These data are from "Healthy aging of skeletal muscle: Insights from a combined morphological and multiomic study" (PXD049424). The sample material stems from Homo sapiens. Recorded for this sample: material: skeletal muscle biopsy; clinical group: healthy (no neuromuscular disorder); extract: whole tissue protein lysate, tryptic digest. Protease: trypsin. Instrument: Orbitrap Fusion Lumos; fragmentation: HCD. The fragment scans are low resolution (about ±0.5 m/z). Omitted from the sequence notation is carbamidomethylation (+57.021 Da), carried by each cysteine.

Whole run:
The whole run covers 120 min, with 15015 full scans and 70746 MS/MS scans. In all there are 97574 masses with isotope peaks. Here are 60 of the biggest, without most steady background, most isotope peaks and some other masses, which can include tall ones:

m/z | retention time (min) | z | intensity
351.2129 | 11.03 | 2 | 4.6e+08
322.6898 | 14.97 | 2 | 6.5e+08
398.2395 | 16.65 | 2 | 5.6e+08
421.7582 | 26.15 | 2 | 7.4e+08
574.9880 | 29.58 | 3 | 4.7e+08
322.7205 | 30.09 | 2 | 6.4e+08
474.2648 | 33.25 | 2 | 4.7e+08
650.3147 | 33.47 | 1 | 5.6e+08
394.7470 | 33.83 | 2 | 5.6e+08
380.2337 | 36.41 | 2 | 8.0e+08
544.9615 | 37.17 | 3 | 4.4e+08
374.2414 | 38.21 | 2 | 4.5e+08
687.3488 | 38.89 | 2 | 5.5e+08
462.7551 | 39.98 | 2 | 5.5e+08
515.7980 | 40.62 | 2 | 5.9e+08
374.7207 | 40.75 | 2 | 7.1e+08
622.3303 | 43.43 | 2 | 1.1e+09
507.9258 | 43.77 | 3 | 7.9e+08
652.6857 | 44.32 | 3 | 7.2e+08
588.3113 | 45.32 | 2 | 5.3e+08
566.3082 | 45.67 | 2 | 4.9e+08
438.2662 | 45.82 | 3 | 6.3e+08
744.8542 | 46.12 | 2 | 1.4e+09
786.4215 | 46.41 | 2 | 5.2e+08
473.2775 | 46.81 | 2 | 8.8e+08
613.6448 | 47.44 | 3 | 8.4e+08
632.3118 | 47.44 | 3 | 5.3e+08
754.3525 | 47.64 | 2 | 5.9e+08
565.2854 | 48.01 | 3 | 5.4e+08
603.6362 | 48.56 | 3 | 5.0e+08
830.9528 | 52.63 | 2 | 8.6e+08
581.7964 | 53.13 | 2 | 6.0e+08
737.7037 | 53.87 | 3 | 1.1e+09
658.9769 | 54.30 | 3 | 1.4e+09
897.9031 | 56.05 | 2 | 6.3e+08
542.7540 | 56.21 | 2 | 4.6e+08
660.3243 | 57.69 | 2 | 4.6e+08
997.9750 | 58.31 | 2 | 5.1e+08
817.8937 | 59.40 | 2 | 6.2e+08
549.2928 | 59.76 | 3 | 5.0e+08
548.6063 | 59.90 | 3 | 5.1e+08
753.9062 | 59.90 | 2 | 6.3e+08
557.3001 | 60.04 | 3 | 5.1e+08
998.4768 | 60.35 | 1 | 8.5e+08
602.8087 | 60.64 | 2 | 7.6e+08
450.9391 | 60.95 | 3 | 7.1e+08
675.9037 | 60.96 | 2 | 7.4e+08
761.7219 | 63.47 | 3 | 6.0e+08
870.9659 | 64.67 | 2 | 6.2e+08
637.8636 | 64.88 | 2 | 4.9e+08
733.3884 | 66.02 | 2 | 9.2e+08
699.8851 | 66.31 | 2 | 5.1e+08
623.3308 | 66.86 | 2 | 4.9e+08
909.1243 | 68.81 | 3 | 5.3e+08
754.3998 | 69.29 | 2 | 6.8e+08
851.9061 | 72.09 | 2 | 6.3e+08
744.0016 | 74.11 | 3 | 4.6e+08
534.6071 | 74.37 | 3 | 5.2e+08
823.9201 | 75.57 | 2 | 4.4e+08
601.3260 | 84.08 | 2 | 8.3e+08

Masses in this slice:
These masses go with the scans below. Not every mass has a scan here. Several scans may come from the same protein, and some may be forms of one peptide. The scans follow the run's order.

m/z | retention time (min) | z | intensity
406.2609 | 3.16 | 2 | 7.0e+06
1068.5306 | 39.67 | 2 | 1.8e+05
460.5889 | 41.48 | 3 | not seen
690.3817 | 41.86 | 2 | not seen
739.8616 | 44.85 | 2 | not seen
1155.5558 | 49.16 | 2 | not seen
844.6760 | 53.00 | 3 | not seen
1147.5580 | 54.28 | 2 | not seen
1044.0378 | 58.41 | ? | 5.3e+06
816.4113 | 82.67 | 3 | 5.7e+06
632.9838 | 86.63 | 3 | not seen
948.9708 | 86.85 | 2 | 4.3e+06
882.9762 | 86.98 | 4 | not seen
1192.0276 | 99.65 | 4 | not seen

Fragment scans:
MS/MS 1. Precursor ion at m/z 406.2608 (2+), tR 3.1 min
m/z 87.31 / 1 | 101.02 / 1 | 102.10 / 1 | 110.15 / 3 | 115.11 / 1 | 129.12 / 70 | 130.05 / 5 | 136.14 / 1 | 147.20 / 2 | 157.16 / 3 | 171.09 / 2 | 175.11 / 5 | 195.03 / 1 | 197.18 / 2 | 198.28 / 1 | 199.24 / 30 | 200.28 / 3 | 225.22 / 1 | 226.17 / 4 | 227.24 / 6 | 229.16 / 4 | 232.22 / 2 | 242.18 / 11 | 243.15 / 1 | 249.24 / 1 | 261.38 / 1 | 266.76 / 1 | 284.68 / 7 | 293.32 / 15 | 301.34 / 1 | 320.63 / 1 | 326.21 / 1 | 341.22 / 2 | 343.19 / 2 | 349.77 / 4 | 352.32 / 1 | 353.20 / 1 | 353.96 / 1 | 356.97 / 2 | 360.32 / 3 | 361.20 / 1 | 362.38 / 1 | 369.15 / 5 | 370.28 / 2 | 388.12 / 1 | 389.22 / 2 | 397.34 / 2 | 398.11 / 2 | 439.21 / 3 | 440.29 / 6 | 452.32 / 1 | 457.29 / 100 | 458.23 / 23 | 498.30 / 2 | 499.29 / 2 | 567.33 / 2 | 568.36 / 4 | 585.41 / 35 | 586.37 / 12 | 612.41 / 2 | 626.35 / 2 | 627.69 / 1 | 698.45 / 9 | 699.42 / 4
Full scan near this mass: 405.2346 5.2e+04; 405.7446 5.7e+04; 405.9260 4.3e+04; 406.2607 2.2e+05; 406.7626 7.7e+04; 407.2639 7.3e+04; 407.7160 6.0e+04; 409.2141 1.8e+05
Peak identities:
y1-18: 157.16
y1: 175.11
a2: 199.24
b2: 227.24
y4(2+): 229.16
y5(2+): 293.32
y6(2+): 349.77
y3: 360.32
precursor-18(2+): 397.34
y4-17: 440.29
y4: 457.29
y4 13C: 458.23
y5-18: 567.33
y5-17: 568.36
y5: 585.41
y5 13C: 586.37
y6: 698.45
y6 13C: 699.42
Hits: {"ILKPQGR": "favoured", "LIKPQGR": "outside chance"}
The sequence fits with Ile and with Leu.
Protein: Titin (TTN, Q8WZ42) (or a close relative)

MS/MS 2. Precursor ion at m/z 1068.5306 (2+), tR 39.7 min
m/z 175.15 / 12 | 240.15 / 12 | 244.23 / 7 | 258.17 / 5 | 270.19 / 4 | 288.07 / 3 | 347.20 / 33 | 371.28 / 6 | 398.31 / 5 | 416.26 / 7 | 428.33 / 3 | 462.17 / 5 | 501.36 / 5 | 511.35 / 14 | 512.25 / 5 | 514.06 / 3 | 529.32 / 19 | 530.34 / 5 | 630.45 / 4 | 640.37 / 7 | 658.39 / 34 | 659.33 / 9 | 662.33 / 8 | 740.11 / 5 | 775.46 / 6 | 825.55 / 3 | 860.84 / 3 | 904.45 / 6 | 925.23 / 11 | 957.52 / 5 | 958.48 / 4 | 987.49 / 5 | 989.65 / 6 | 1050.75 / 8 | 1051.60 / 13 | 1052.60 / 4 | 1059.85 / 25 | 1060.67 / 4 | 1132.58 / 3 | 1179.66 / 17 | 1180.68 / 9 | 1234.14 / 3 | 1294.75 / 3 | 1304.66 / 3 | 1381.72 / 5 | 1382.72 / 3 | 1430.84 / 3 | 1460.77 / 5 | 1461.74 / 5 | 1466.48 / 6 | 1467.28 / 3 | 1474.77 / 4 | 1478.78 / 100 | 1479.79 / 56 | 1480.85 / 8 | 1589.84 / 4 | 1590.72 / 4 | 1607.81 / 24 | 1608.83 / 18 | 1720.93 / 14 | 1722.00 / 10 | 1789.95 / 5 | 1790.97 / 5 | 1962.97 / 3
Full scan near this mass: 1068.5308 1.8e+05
Peak identities:
y1: 175.15
b3-18: 270.19
b3: 288.07
y3: 347.20
b4-18: 398.31
b4: 416.26
y4: 462.17
a5: 501.36
b5-18: 511.35
b5: 529.32
b5 13C: 530.34
a6: 630.45
b6-18: 640.37
b6: 658.39
b6 13C: 659.33
y6: 662.33
y13(2+): 740.11
y7: 775.46
b8-17: 825.55
y8: 904.45
y16(2+): 925.23
b9: 957.52
b9 13C: 958.48
y17(2+): 989.65
y9: 1051.60
y9 13C: 1052.60
precursor-18(2+): 1059.85
y10: 1179.66
y10 13C: 1180.68
y11: 1294.75
y12: 1381.72
y12 13C: 1382.72
y13-18: 1460.77
y13-17: 1461.74
b13: 1474.77
y13: 1478.78
y13 13C: 1479.79
y14-18: 1589.84
y14: 1607.81
y14 13C: 1608.83
y15: 1720.93
y15 13C: 1722.00
b16: 1789.95
b16 13C: 1790.97
Hits: {"GTEKLEPSDKFEISIDGDR": "secure"}
Protein: Titin (TTN, Q8WZ42)

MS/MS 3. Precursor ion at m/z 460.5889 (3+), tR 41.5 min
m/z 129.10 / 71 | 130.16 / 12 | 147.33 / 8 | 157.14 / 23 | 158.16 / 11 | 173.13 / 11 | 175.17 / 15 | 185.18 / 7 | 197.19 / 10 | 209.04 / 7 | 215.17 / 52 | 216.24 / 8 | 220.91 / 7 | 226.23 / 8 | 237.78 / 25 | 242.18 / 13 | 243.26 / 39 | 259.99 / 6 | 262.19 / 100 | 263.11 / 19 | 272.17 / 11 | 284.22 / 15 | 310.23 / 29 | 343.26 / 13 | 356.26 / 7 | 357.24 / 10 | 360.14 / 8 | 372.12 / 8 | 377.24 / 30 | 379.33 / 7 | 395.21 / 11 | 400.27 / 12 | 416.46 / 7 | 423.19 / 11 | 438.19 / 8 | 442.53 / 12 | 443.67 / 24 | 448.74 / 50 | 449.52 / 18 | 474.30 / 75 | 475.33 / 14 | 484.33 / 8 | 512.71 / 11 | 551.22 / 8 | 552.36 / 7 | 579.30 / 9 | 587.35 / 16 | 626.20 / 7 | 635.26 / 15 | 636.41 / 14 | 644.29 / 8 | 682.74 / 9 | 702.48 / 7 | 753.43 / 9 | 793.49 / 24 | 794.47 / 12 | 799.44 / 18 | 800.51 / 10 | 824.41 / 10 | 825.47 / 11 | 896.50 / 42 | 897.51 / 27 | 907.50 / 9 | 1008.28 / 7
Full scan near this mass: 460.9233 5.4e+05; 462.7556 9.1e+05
Peak identities:
y1-18: 157.14
y1: 175.17
a2: 215.17
y4(2+): 237.78
b2: 243.26
y2: 262.19
b3: 356.26
y3-17: 360.14
y3: 377.24
y7(2+): 400.27
y11(3+): 423.19
y8(2+): 448.74
y4: 474.30
y4 13C: 475.33
b4: 484.33
y9(2+): 512.71
y5: 587.35
y6: 702.48
b7: 793.49
b7 13C: 794.47
y7: 799.44
y7 13C: 800.51
y8: 896.50
y8 13C: 897.51
Hits: {"LELKPPDIPDSR": "secure"}
Protein: Titin (TTN, Q8WZ42)

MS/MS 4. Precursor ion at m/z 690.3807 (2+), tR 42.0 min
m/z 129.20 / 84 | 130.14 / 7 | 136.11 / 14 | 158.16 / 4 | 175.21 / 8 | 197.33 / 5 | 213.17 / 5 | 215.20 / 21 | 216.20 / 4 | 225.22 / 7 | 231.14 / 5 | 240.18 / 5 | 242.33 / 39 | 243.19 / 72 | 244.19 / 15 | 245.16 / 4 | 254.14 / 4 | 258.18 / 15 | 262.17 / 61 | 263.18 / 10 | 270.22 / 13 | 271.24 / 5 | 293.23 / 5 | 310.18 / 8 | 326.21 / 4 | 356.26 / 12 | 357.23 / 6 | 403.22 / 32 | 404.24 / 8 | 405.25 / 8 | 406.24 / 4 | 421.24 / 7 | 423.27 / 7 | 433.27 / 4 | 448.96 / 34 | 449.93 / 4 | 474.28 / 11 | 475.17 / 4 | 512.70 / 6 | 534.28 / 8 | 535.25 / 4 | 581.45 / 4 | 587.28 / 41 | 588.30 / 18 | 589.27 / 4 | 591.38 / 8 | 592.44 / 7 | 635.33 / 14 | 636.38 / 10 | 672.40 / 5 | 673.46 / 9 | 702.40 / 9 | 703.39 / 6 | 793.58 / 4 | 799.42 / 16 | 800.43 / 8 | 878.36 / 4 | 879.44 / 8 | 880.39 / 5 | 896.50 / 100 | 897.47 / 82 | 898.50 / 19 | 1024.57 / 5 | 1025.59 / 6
The same neutral mass as scan 3, in a different charge state. Recurring here: that scan's y1, y2, y4, y5, y6, y7, y8 and y8(2+).
Peak identities:
y1-17: 158.16
y1: 175.21
a2: 215.20
b2-18: 225.22
b2: 243.19
y2: 262.17
b3: 356.26
y8(2+): 448.96
y4: 474.28
y4 13C: 475.17
b5: 581.45
y5: 587.28
y5 13C: 588.30
y6: 702.40
b7: 793.58
y7: 799.42
y7 13C: 800.43
y8-17: 879.44
y8-17 13C: 880.39
y8: 896.50
y9: 1024.57
Hits: {"LELKPPDIPDSR": "secure"}
Protein: Titin (TTN, Q8WZ42)

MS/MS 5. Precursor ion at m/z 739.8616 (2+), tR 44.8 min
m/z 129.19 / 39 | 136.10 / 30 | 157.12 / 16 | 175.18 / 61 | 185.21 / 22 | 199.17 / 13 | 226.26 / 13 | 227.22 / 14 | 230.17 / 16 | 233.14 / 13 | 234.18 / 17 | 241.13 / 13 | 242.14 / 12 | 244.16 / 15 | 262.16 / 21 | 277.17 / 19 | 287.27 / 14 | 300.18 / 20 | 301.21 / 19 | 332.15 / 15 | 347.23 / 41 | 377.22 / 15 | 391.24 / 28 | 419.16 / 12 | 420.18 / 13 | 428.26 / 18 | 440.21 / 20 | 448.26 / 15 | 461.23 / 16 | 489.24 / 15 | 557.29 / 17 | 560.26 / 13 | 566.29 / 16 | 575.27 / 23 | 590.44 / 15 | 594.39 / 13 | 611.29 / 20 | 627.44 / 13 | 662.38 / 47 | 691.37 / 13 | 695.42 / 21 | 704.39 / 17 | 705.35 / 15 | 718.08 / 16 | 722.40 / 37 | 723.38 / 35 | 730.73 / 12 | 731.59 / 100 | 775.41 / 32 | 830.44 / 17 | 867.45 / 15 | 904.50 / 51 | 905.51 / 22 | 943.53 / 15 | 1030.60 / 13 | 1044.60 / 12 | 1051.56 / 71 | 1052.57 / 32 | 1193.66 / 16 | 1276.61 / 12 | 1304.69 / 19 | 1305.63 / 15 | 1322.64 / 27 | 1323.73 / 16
Relative to scan 2, this peptide measures about 657.34 Da lighter. Recurring here: that scan's y1, y3, y6, y7, y8 and y9. Moved by the same mass: scan 2's b9 to 300.18 (b3 here).
Peak identities:
a2 or y1-18: 157.12
y1: 175.18
b2: 185.21
b3: 300.18
y3: 347.23
b4: 428.26
b5-18 or y5-18: 557.29
y5 or b5: 575.27
y10(2+): 590.44
y6: 662.38
y12(2+): 691.37
b6: 704.39
y7: 775.41
y8: 904.50
y8 13C: 905.51
y9: 1051.56
y9 13C: 1052.57
b12: 1304.69
b12 13C: 1305.63
Hits: {"PSDKFEISIDGDR": "secure"}
Protein: Titin (TTN, Q8WZ42)

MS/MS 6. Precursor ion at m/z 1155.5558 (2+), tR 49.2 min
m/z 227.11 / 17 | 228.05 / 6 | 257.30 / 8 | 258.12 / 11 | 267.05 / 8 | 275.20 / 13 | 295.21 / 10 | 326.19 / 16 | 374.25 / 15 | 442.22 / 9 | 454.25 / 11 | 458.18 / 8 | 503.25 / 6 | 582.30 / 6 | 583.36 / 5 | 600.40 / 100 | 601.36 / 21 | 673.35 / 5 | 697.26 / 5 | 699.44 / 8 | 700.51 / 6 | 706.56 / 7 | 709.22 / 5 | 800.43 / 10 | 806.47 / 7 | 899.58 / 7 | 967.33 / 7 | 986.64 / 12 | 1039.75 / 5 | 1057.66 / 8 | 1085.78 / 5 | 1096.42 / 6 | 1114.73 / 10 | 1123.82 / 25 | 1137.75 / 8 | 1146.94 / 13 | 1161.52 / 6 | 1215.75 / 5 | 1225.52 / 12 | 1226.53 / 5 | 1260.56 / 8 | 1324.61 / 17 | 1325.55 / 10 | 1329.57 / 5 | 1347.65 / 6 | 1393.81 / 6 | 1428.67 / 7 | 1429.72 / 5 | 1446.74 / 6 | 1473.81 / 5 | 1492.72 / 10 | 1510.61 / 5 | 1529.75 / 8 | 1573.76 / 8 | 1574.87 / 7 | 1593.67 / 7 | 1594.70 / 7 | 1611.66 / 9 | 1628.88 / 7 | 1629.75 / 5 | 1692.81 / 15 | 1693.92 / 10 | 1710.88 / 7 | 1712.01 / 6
Peak identities:
y2-18: 257.30
y2-17: 258.12
a2: 267.05
y2: 275.20
b2: 295.21
y3: 374.25
b3: 442.22
y4: 503.25
b5-18: 582.30
y5: 600.40
y5 13C: 601.36
y6: 699.44
y7: 800.43
b14(2+): 806.47
y8: 899.58
b8: 967.33
y9: 986.64
y10: 1085.78
b9: 1096.42
b10: 1225.52
b10 13C: 1226.53
b11: 1324.61
b11 13C: 1325.55
b13-18: 1492.72
b13: 1510.61
y14: 1573.76
y14 13C: 1574.87
b14-18: 1593.67
b14-18 13C: 1594.70
b14: 1611.66
b15-18: 1692.81
b15-18 13C: 1693.92
Hits: {"M(+15.99)FFASHTEEEVSVTVPEVQK": "secure"}
Protein: Titin (TTN, Q8WZ42)

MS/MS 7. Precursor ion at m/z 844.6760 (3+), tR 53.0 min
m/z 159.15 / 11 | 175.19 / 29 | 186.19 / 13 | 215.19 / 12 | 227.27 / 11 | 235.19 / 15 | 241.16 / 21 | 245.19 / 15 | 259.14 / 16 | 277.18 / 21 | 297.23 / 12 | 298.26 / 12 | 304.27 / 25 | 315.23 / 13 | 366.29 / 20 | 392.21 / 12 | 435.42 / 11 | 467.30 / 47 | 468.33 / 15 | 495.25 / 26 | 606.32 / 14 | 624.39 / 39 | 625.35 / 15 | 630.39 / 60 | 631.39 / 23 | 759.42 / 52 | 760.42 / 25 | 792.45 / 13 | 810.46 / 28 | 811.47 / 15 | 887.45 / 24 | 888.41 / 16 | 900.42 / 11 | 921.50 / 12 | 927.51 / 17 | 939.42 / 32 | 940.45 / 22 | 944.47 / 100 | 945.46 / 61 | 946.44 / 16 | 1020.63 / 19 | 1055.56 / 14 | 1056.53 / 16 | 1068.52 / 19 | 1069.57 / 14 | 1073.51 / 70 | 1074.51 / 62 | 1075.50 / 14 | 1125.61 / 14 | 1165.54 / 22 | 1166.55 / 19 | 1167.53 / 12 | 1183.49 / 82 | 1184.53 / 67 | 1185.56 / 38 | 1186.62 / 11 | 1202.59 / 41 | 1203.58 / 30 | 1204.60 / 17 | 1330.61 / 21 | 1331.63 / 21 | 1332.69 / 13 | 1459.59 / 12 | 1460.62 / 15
Peak identities:
immonium W: 159.15
y1: 175.19
y2: 304.27
b3: 366.29
y3: 467.30
y3 13C: 468.33
b4: 495.25
b5-18: 606.32
b5: 624.39
b5 13C: 625.35
y4: 630.39
y4 13C: 631.39
y5: 759.42
y5 13C: 760.42
b6-18: 792.45
b6: 810.46
b6 13C: 811.47
y6: 887.45
y6 13C: 888.41
b7-18: 921.50
y7-17: 927.51
b7: 939.42
b7 13C: 940.45
y7: 944.47
y7 13C: 945.46
y8-18: 1055.56
y8-17: 1056.53
b8: 1068.52
b8 13C: 1069.57
y8: 1073.51
b9-18: 1165.54
b9-18 13C: 1166.55
b9: 1183.49
b9 13C: 1184.53
y9: 1202.59
y9 13C: 1203.58
b10: 1330.61
b10 13C: 1331.63
b11: 1459.59
Hits: {"EVHEEWEEDFEEGQEYYER": "secure"}
Protein: Titin (TTN, Q8WZ42)

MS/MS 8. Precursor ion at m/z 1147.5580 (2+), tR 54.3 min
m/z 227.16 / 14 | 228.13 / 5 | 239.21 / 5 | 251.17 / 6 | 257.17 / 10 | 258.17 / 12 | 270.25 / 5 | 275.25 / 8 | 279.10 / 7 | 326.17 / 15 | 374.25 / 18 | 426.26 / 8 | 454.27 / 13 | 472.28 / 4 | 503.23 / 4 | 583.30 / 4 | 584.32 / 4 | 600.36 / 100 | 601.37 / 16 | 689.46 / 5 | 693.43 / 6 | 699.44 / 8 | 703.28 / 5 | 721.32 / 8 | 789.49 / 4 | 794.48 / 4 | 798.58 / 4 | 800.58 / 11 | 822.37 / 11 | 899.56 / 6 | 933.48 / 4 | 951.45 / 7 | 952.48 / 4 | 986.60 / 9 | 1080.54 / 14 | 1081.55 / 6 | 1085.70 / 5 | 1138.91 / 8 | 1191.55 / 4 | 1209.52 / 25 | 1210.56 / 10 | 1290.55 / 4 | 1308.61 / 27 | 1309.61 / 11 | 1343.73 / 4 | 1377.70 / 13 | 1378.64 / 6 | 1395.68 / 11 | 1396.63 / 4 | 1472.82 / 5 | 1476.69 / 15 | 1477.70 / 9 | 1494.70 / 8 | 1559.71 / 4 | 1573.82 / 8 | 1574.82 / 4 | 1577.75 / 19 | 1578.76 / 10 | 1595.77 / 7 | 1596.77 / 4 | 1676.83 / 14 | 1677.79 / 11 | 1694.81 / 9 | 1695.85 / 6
Relative to scan 6, the neutral mass is about 16.00 Da lighter. Recurring here: that scan's y4, y5, y6, y7, y8, y9, y10 and y14. Shifted by that mass: that scan's b2 to 279.10, b3 to 426.26, b8 to 951.45, b9 to 1080.54, b10 to 1209.52.
Peak identities:
a2: 251.17
y2-18: 257.17
y2-17: 258.17
y2: 275.25
b2: 279.10
y3: 374.25
b3: 426.26
y4: 503.23
y5-17: 583.30
b5: 584.32
y5: 600.36
y5 13C: 601.37
a6: 693.43
y6: 699.44
b6-18: 703.28
b6: 721.32
a7: 794.48
y7: 800.58
b7: 822.37
y8: 899.56
b8-18: 933.48
b8: 951.45
b8 13C: 952.48
y9: 986.60
b9: 1080.54
b9 13C: 1081.55
y10: 1085.70
precursor-18(2+): 1138.91
b10-18: 1191.55
b10: 1209.52
b10 13C: 1210.56
b11-18: 1290.55
b11: 1308.61
b11 13C: 1309.61
y12: 1343.73
b12-18: 1377.70
b12: 1395.68
b12 13C: 1396.63
y13: 1472.82
b13-18: 1476.69
b13-18 13C: 1477.70
b13: 1494.70
y14: 1573.82
y14 13C: 1574.82
b14-18: 1577.75
b14-18 13C: 1578.76
b14: 1595.77
b14 13C: 1596.77
b15-18: 1676.83
b15-18 13C: 1677.79
b15: 1694.81
b15 13C: 1695.85
Hits: {"MFFASHTEEEVSVTVPEVQK": "secure"}
Protein: Titin (TTN, Q8WZ42)

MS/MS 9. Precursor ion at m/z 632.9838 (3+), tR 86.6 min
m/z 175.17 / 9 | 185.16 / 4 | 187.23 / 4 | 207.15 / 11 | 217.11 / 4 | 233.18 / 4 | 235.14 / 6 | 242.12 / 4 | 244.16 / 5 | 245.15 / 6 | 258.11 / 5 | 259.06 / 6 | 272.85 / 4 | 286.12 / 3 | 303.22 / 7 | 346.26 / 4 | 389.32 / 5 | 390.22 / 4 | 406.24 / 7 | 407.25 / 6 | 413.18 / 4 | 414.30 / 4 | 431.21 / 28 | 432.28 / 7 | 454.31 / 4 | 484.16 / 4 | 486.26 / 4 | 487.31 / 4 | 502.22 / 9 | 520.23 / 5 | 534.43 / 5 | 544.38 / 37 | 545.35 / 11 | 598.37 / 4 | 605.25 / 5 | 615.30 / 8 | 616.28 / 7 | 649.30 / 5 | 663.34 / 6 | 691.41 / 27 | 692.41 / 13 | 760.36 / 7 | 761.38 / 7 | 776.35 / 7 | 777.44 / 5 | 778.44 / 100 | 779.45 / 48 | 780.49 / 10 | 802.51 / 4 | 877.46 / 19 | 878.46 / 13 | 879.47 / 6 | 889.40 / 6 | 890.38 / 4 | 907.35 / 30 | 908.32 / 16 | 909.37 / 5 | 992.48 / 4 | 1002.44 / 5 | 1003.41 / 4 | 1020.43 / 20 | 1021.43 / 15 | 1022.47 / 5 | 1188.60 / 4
Peak identities:
y1: 175.17
b3(2+): 187.23
a2: 217.11
b2: 245.15
y2-17: 286.12
y2: 303.22
y5(2+): 346.26
y3: 431.21
y3 13C: 432.28
b7(2+): 454.31
b4: 502.22
y4: 544.38
y4 13C: 545.35
b5: 649.30
y5: 691.41
y5 13C: 692.41
y6: 778.44
y6 13C: 779.45
y7: 877.46
y7 13C: 878.46
b7-18: 889.40
b7: 907.35
b7 13C: 908.32
b8-18: 1002.44
b8: 1020.43
b8 13C: 1021.43
b10-18: 1188.60
Hits: {"DEKEFEELVSFIQQR": "secure"}
Protein: Titin (TTN, Q8WZ42)

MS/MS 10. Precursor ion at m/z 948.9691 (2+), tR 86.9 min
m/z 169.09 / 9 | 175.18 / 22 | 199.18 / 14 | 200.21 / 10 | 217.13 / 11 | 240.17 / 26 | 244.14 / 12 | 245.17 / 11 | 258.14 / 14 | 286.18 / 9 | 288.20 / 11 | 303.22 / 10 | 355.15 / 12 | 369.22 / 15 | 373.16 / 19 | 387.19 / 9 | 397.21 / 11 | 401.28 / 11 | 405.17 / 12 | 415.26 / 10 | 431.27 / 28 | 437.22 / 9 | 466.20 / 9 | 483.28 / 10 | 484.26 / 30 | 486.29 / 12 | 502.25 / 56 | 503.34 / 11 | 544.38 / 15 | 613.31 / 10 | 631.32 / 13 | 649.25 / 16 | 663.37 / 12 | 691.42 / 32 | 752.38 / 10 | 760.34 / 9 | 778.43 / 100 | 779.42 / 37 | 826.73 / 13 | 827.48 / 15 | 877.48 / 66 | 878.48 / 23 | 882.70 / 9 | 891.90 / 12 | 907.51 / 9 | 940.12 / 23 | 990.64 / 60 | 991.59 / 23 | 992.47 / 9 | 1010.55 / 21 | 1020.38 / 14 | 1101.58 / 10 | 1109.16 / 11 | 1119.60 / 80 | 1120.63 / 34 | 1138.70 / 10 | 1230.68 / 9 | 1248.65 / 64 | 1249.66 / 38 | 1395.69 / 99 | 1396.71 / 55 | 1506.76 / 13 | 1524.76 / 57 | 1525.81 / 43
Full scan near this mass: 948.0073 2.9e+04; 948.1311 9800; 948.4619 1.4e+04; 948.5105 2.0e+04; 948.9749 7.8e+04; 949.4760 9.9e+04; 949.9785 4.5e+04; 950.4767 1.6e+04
The same neutral mass as scan 9, in a different charge state and at about the same time. Recurring here: scan 9's b8, y1, y2, y3, y4, y5, y6 and y7.
Peak identities:
y1: 175.18
a2: 217.13
y2-17: 286.18
y2: 303.22
b3-18: 355.15
b3: 373.16
y3: 431.27
b4-18: 484.26
b4: 502.25
b4 13C: 503.34
y4: 544.38
b5-18: 631.32
b5: 649.25
y5: 691.42
b6-18: 760.34
y6: 778.43
y6 13C: 779.42
y7: 877.48
y7 13C: 878.48
b7: 907.51
precursor-18(2+): 940.12
y8: 990.64
y8 13C: 991.59
b8: 1020.38
y9-18 or b9-18: 1101.58
y9: 1119.60
y9 13C: 1120.63
y10-18: 1230.68
y10: 1248.65
y10 13C: 1249.66
y11: 1395.69
y11 13C: 1396.71
y12-18: 1506.76
y12: 1524.76
y12 13C: 1525.81
Hits: {"DEKEFEELVSFIQQR": "secure"}
Protein: Titin (TTN, Q8WZ42)

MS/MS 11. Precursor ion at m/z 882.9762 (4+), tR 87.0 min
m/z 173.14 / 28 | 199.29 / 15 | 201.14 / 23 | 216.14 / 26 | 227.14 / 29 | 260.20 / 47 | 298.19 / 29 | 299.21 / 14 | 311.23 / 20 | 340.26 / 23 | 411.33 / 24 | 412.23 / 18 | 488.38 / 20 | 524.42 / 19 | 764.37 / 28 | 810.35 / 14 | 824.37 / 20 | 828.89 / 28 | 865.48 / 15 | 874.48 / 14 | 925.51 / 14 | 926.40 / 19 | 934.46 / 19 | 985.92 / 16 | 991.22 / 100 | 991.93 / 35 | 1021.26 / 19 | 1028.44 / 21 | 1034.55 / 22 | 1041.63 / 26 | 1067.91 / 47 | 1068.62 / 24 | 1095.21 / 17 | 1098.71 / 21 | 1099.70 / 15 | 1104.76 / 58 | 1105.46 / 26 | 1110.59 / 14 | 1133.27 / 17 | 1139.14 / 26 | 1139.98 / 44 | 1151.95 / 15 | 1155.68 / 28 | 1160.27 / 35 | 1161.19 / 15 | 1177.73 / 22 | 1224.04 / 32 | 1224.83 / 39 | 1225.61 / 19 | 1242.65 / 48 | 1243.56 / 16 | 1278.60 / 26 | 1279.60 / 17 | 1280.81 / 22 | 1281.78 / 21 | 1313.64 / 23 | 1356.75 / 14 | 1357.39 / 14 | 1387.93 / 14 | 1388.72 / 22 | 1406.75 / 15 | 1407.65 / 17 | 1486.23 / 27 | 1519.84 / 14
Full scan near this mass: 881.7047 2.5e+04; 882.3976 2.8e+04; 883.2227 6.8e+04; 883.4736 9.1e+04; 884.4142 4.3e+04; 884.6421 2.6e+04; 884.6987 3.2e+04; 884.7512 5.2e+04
Peak identities:
a2: 173.14
b2: 201.14
y2: 260.20
b3-18: 311.23
y4: 488.38
y6: 764.37
y8: 934.46
y26(3+): 991.22
y28(3+): 1067.91
y29(3+): 1110.59
y20(2+): 1160.27
y21(2+): 1224.04
y11: 1278.60
y11 13C: 1279.60
y22(2+): 1280.81
y24(2+): 1387.93
y12-18: 1388.72
y12: 1406.75
y26(2+): 1486.23
y13: 1519.84
Hits: {"LSQTEPVTLIKDIENQTVLKDNDAVFEIDIK": "secure"}
Protein: Titin (TTN, Q8WZ42)

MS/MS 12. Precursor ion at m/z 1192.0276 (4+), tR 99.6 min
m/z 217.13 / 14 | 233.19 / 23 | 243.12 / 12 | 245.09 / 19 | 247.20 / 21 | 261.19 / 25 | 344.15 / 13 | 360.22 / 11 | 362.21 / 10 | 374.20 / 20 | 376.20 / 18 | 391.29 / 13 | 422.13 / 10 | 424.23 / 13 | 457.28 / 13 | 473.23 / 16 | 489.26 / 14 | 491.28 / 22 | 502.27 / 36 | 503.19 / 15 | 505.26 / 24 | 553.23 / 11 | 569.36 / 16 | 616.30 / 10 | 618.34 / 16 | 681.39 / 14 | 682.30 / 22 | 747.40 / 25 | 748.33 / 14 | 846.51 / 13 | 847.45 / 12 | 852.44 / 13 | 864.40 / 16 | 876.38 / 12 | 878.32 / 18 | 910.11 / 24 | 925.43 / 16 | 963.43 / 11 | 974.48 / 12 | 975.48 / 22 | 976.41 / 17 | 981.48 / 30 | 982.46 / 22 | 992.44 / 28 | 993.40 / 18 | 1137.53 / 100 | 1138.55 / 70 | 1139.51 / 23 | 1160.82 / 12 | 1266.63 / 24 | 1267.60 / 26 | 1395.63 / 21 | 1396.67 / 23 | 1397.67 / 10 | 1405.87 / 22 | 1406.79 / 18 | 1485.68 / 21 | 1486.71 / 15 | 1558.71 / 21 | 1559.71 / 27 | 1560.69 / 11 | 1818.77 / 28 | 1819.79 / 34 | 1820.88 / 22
Peak identities:
b2: 247.20
b3: 360.22
b4: 489.26
b8(2+): 491.28
y9(2+): 569.36
y5: 681.39
b7: 852.44
y14(2+): 910.11
y7: 925.43
b8-18: 963.43
b8: 981.48
b8 13C: 982.46
y9: 1137.53
y9 13C: 1138.55
y18(2+): 1160.82
y10: 1266.63
y11: 1395.63
y22-18(2+): 1396.67
y22(2+): 1405.87
b12: 1485.68
b12 13C: 1486.71
y12: 1558.71
y14: 1818.77
y14 13C: 1819.79
Hits: {"VFIESFEEPYDELEVEPYTEPFEQPYYEEPDEDYEEIK": "probable"}
Protein: Titin (TTN, Q8WZ42)

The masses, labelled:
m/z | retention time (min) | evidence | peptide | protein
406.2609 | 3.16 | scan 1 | ILKPQGR (I or L uncertain) | TTN (or a close relative)
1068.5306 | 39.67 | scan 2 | GTEKLEPSDKFEISIDGDR | TTN
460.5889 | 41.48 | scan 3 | LELKPPDIPDSR | TTN
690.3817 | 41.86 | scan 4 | LELKPPDIPDSR | TTN
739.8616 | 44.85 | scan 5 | PSDKFEISIDGDR | TTN
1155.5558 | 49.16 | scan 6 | M(+15.99)FFASHTEEEVSVTVPEVQK | TTN
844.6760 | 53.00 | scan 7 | EVHEEWEEDFEEGQEYYER | TTN
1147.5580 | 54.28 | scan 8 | MFFASHTEEEVSVTVPEVQK | TTN
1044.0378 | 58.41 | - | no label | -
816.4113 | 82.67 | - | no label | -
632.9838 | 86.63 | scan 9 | DEKEFEELVSFIQQR | TTN
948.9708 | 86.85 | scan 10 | DEKEFEELVSFIQQR | TTN
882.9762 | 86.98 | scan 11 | LSQTEPVTLIKDIENQTVLKDNDAVFEIDIK | TTN
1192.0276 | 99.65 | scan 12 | VFIESFEEPYDELEVEPYTEPFEQPYYEEPDEDYEEIK | TTN

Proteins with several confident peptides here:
- Scans 1, 2, 3, 4, 5, 6, 7, 8, 9, 10, 11 and 12: 9 peptides of Titin (TTN, Q8WZ42). These scans cover residues 9562-9607, 9620-9638, 9710-9716, 9857-9868, 9995-10032, 10038-10056 and 10174-10193 of its 34350 residues. 1 of the peptides could also come from a close relative.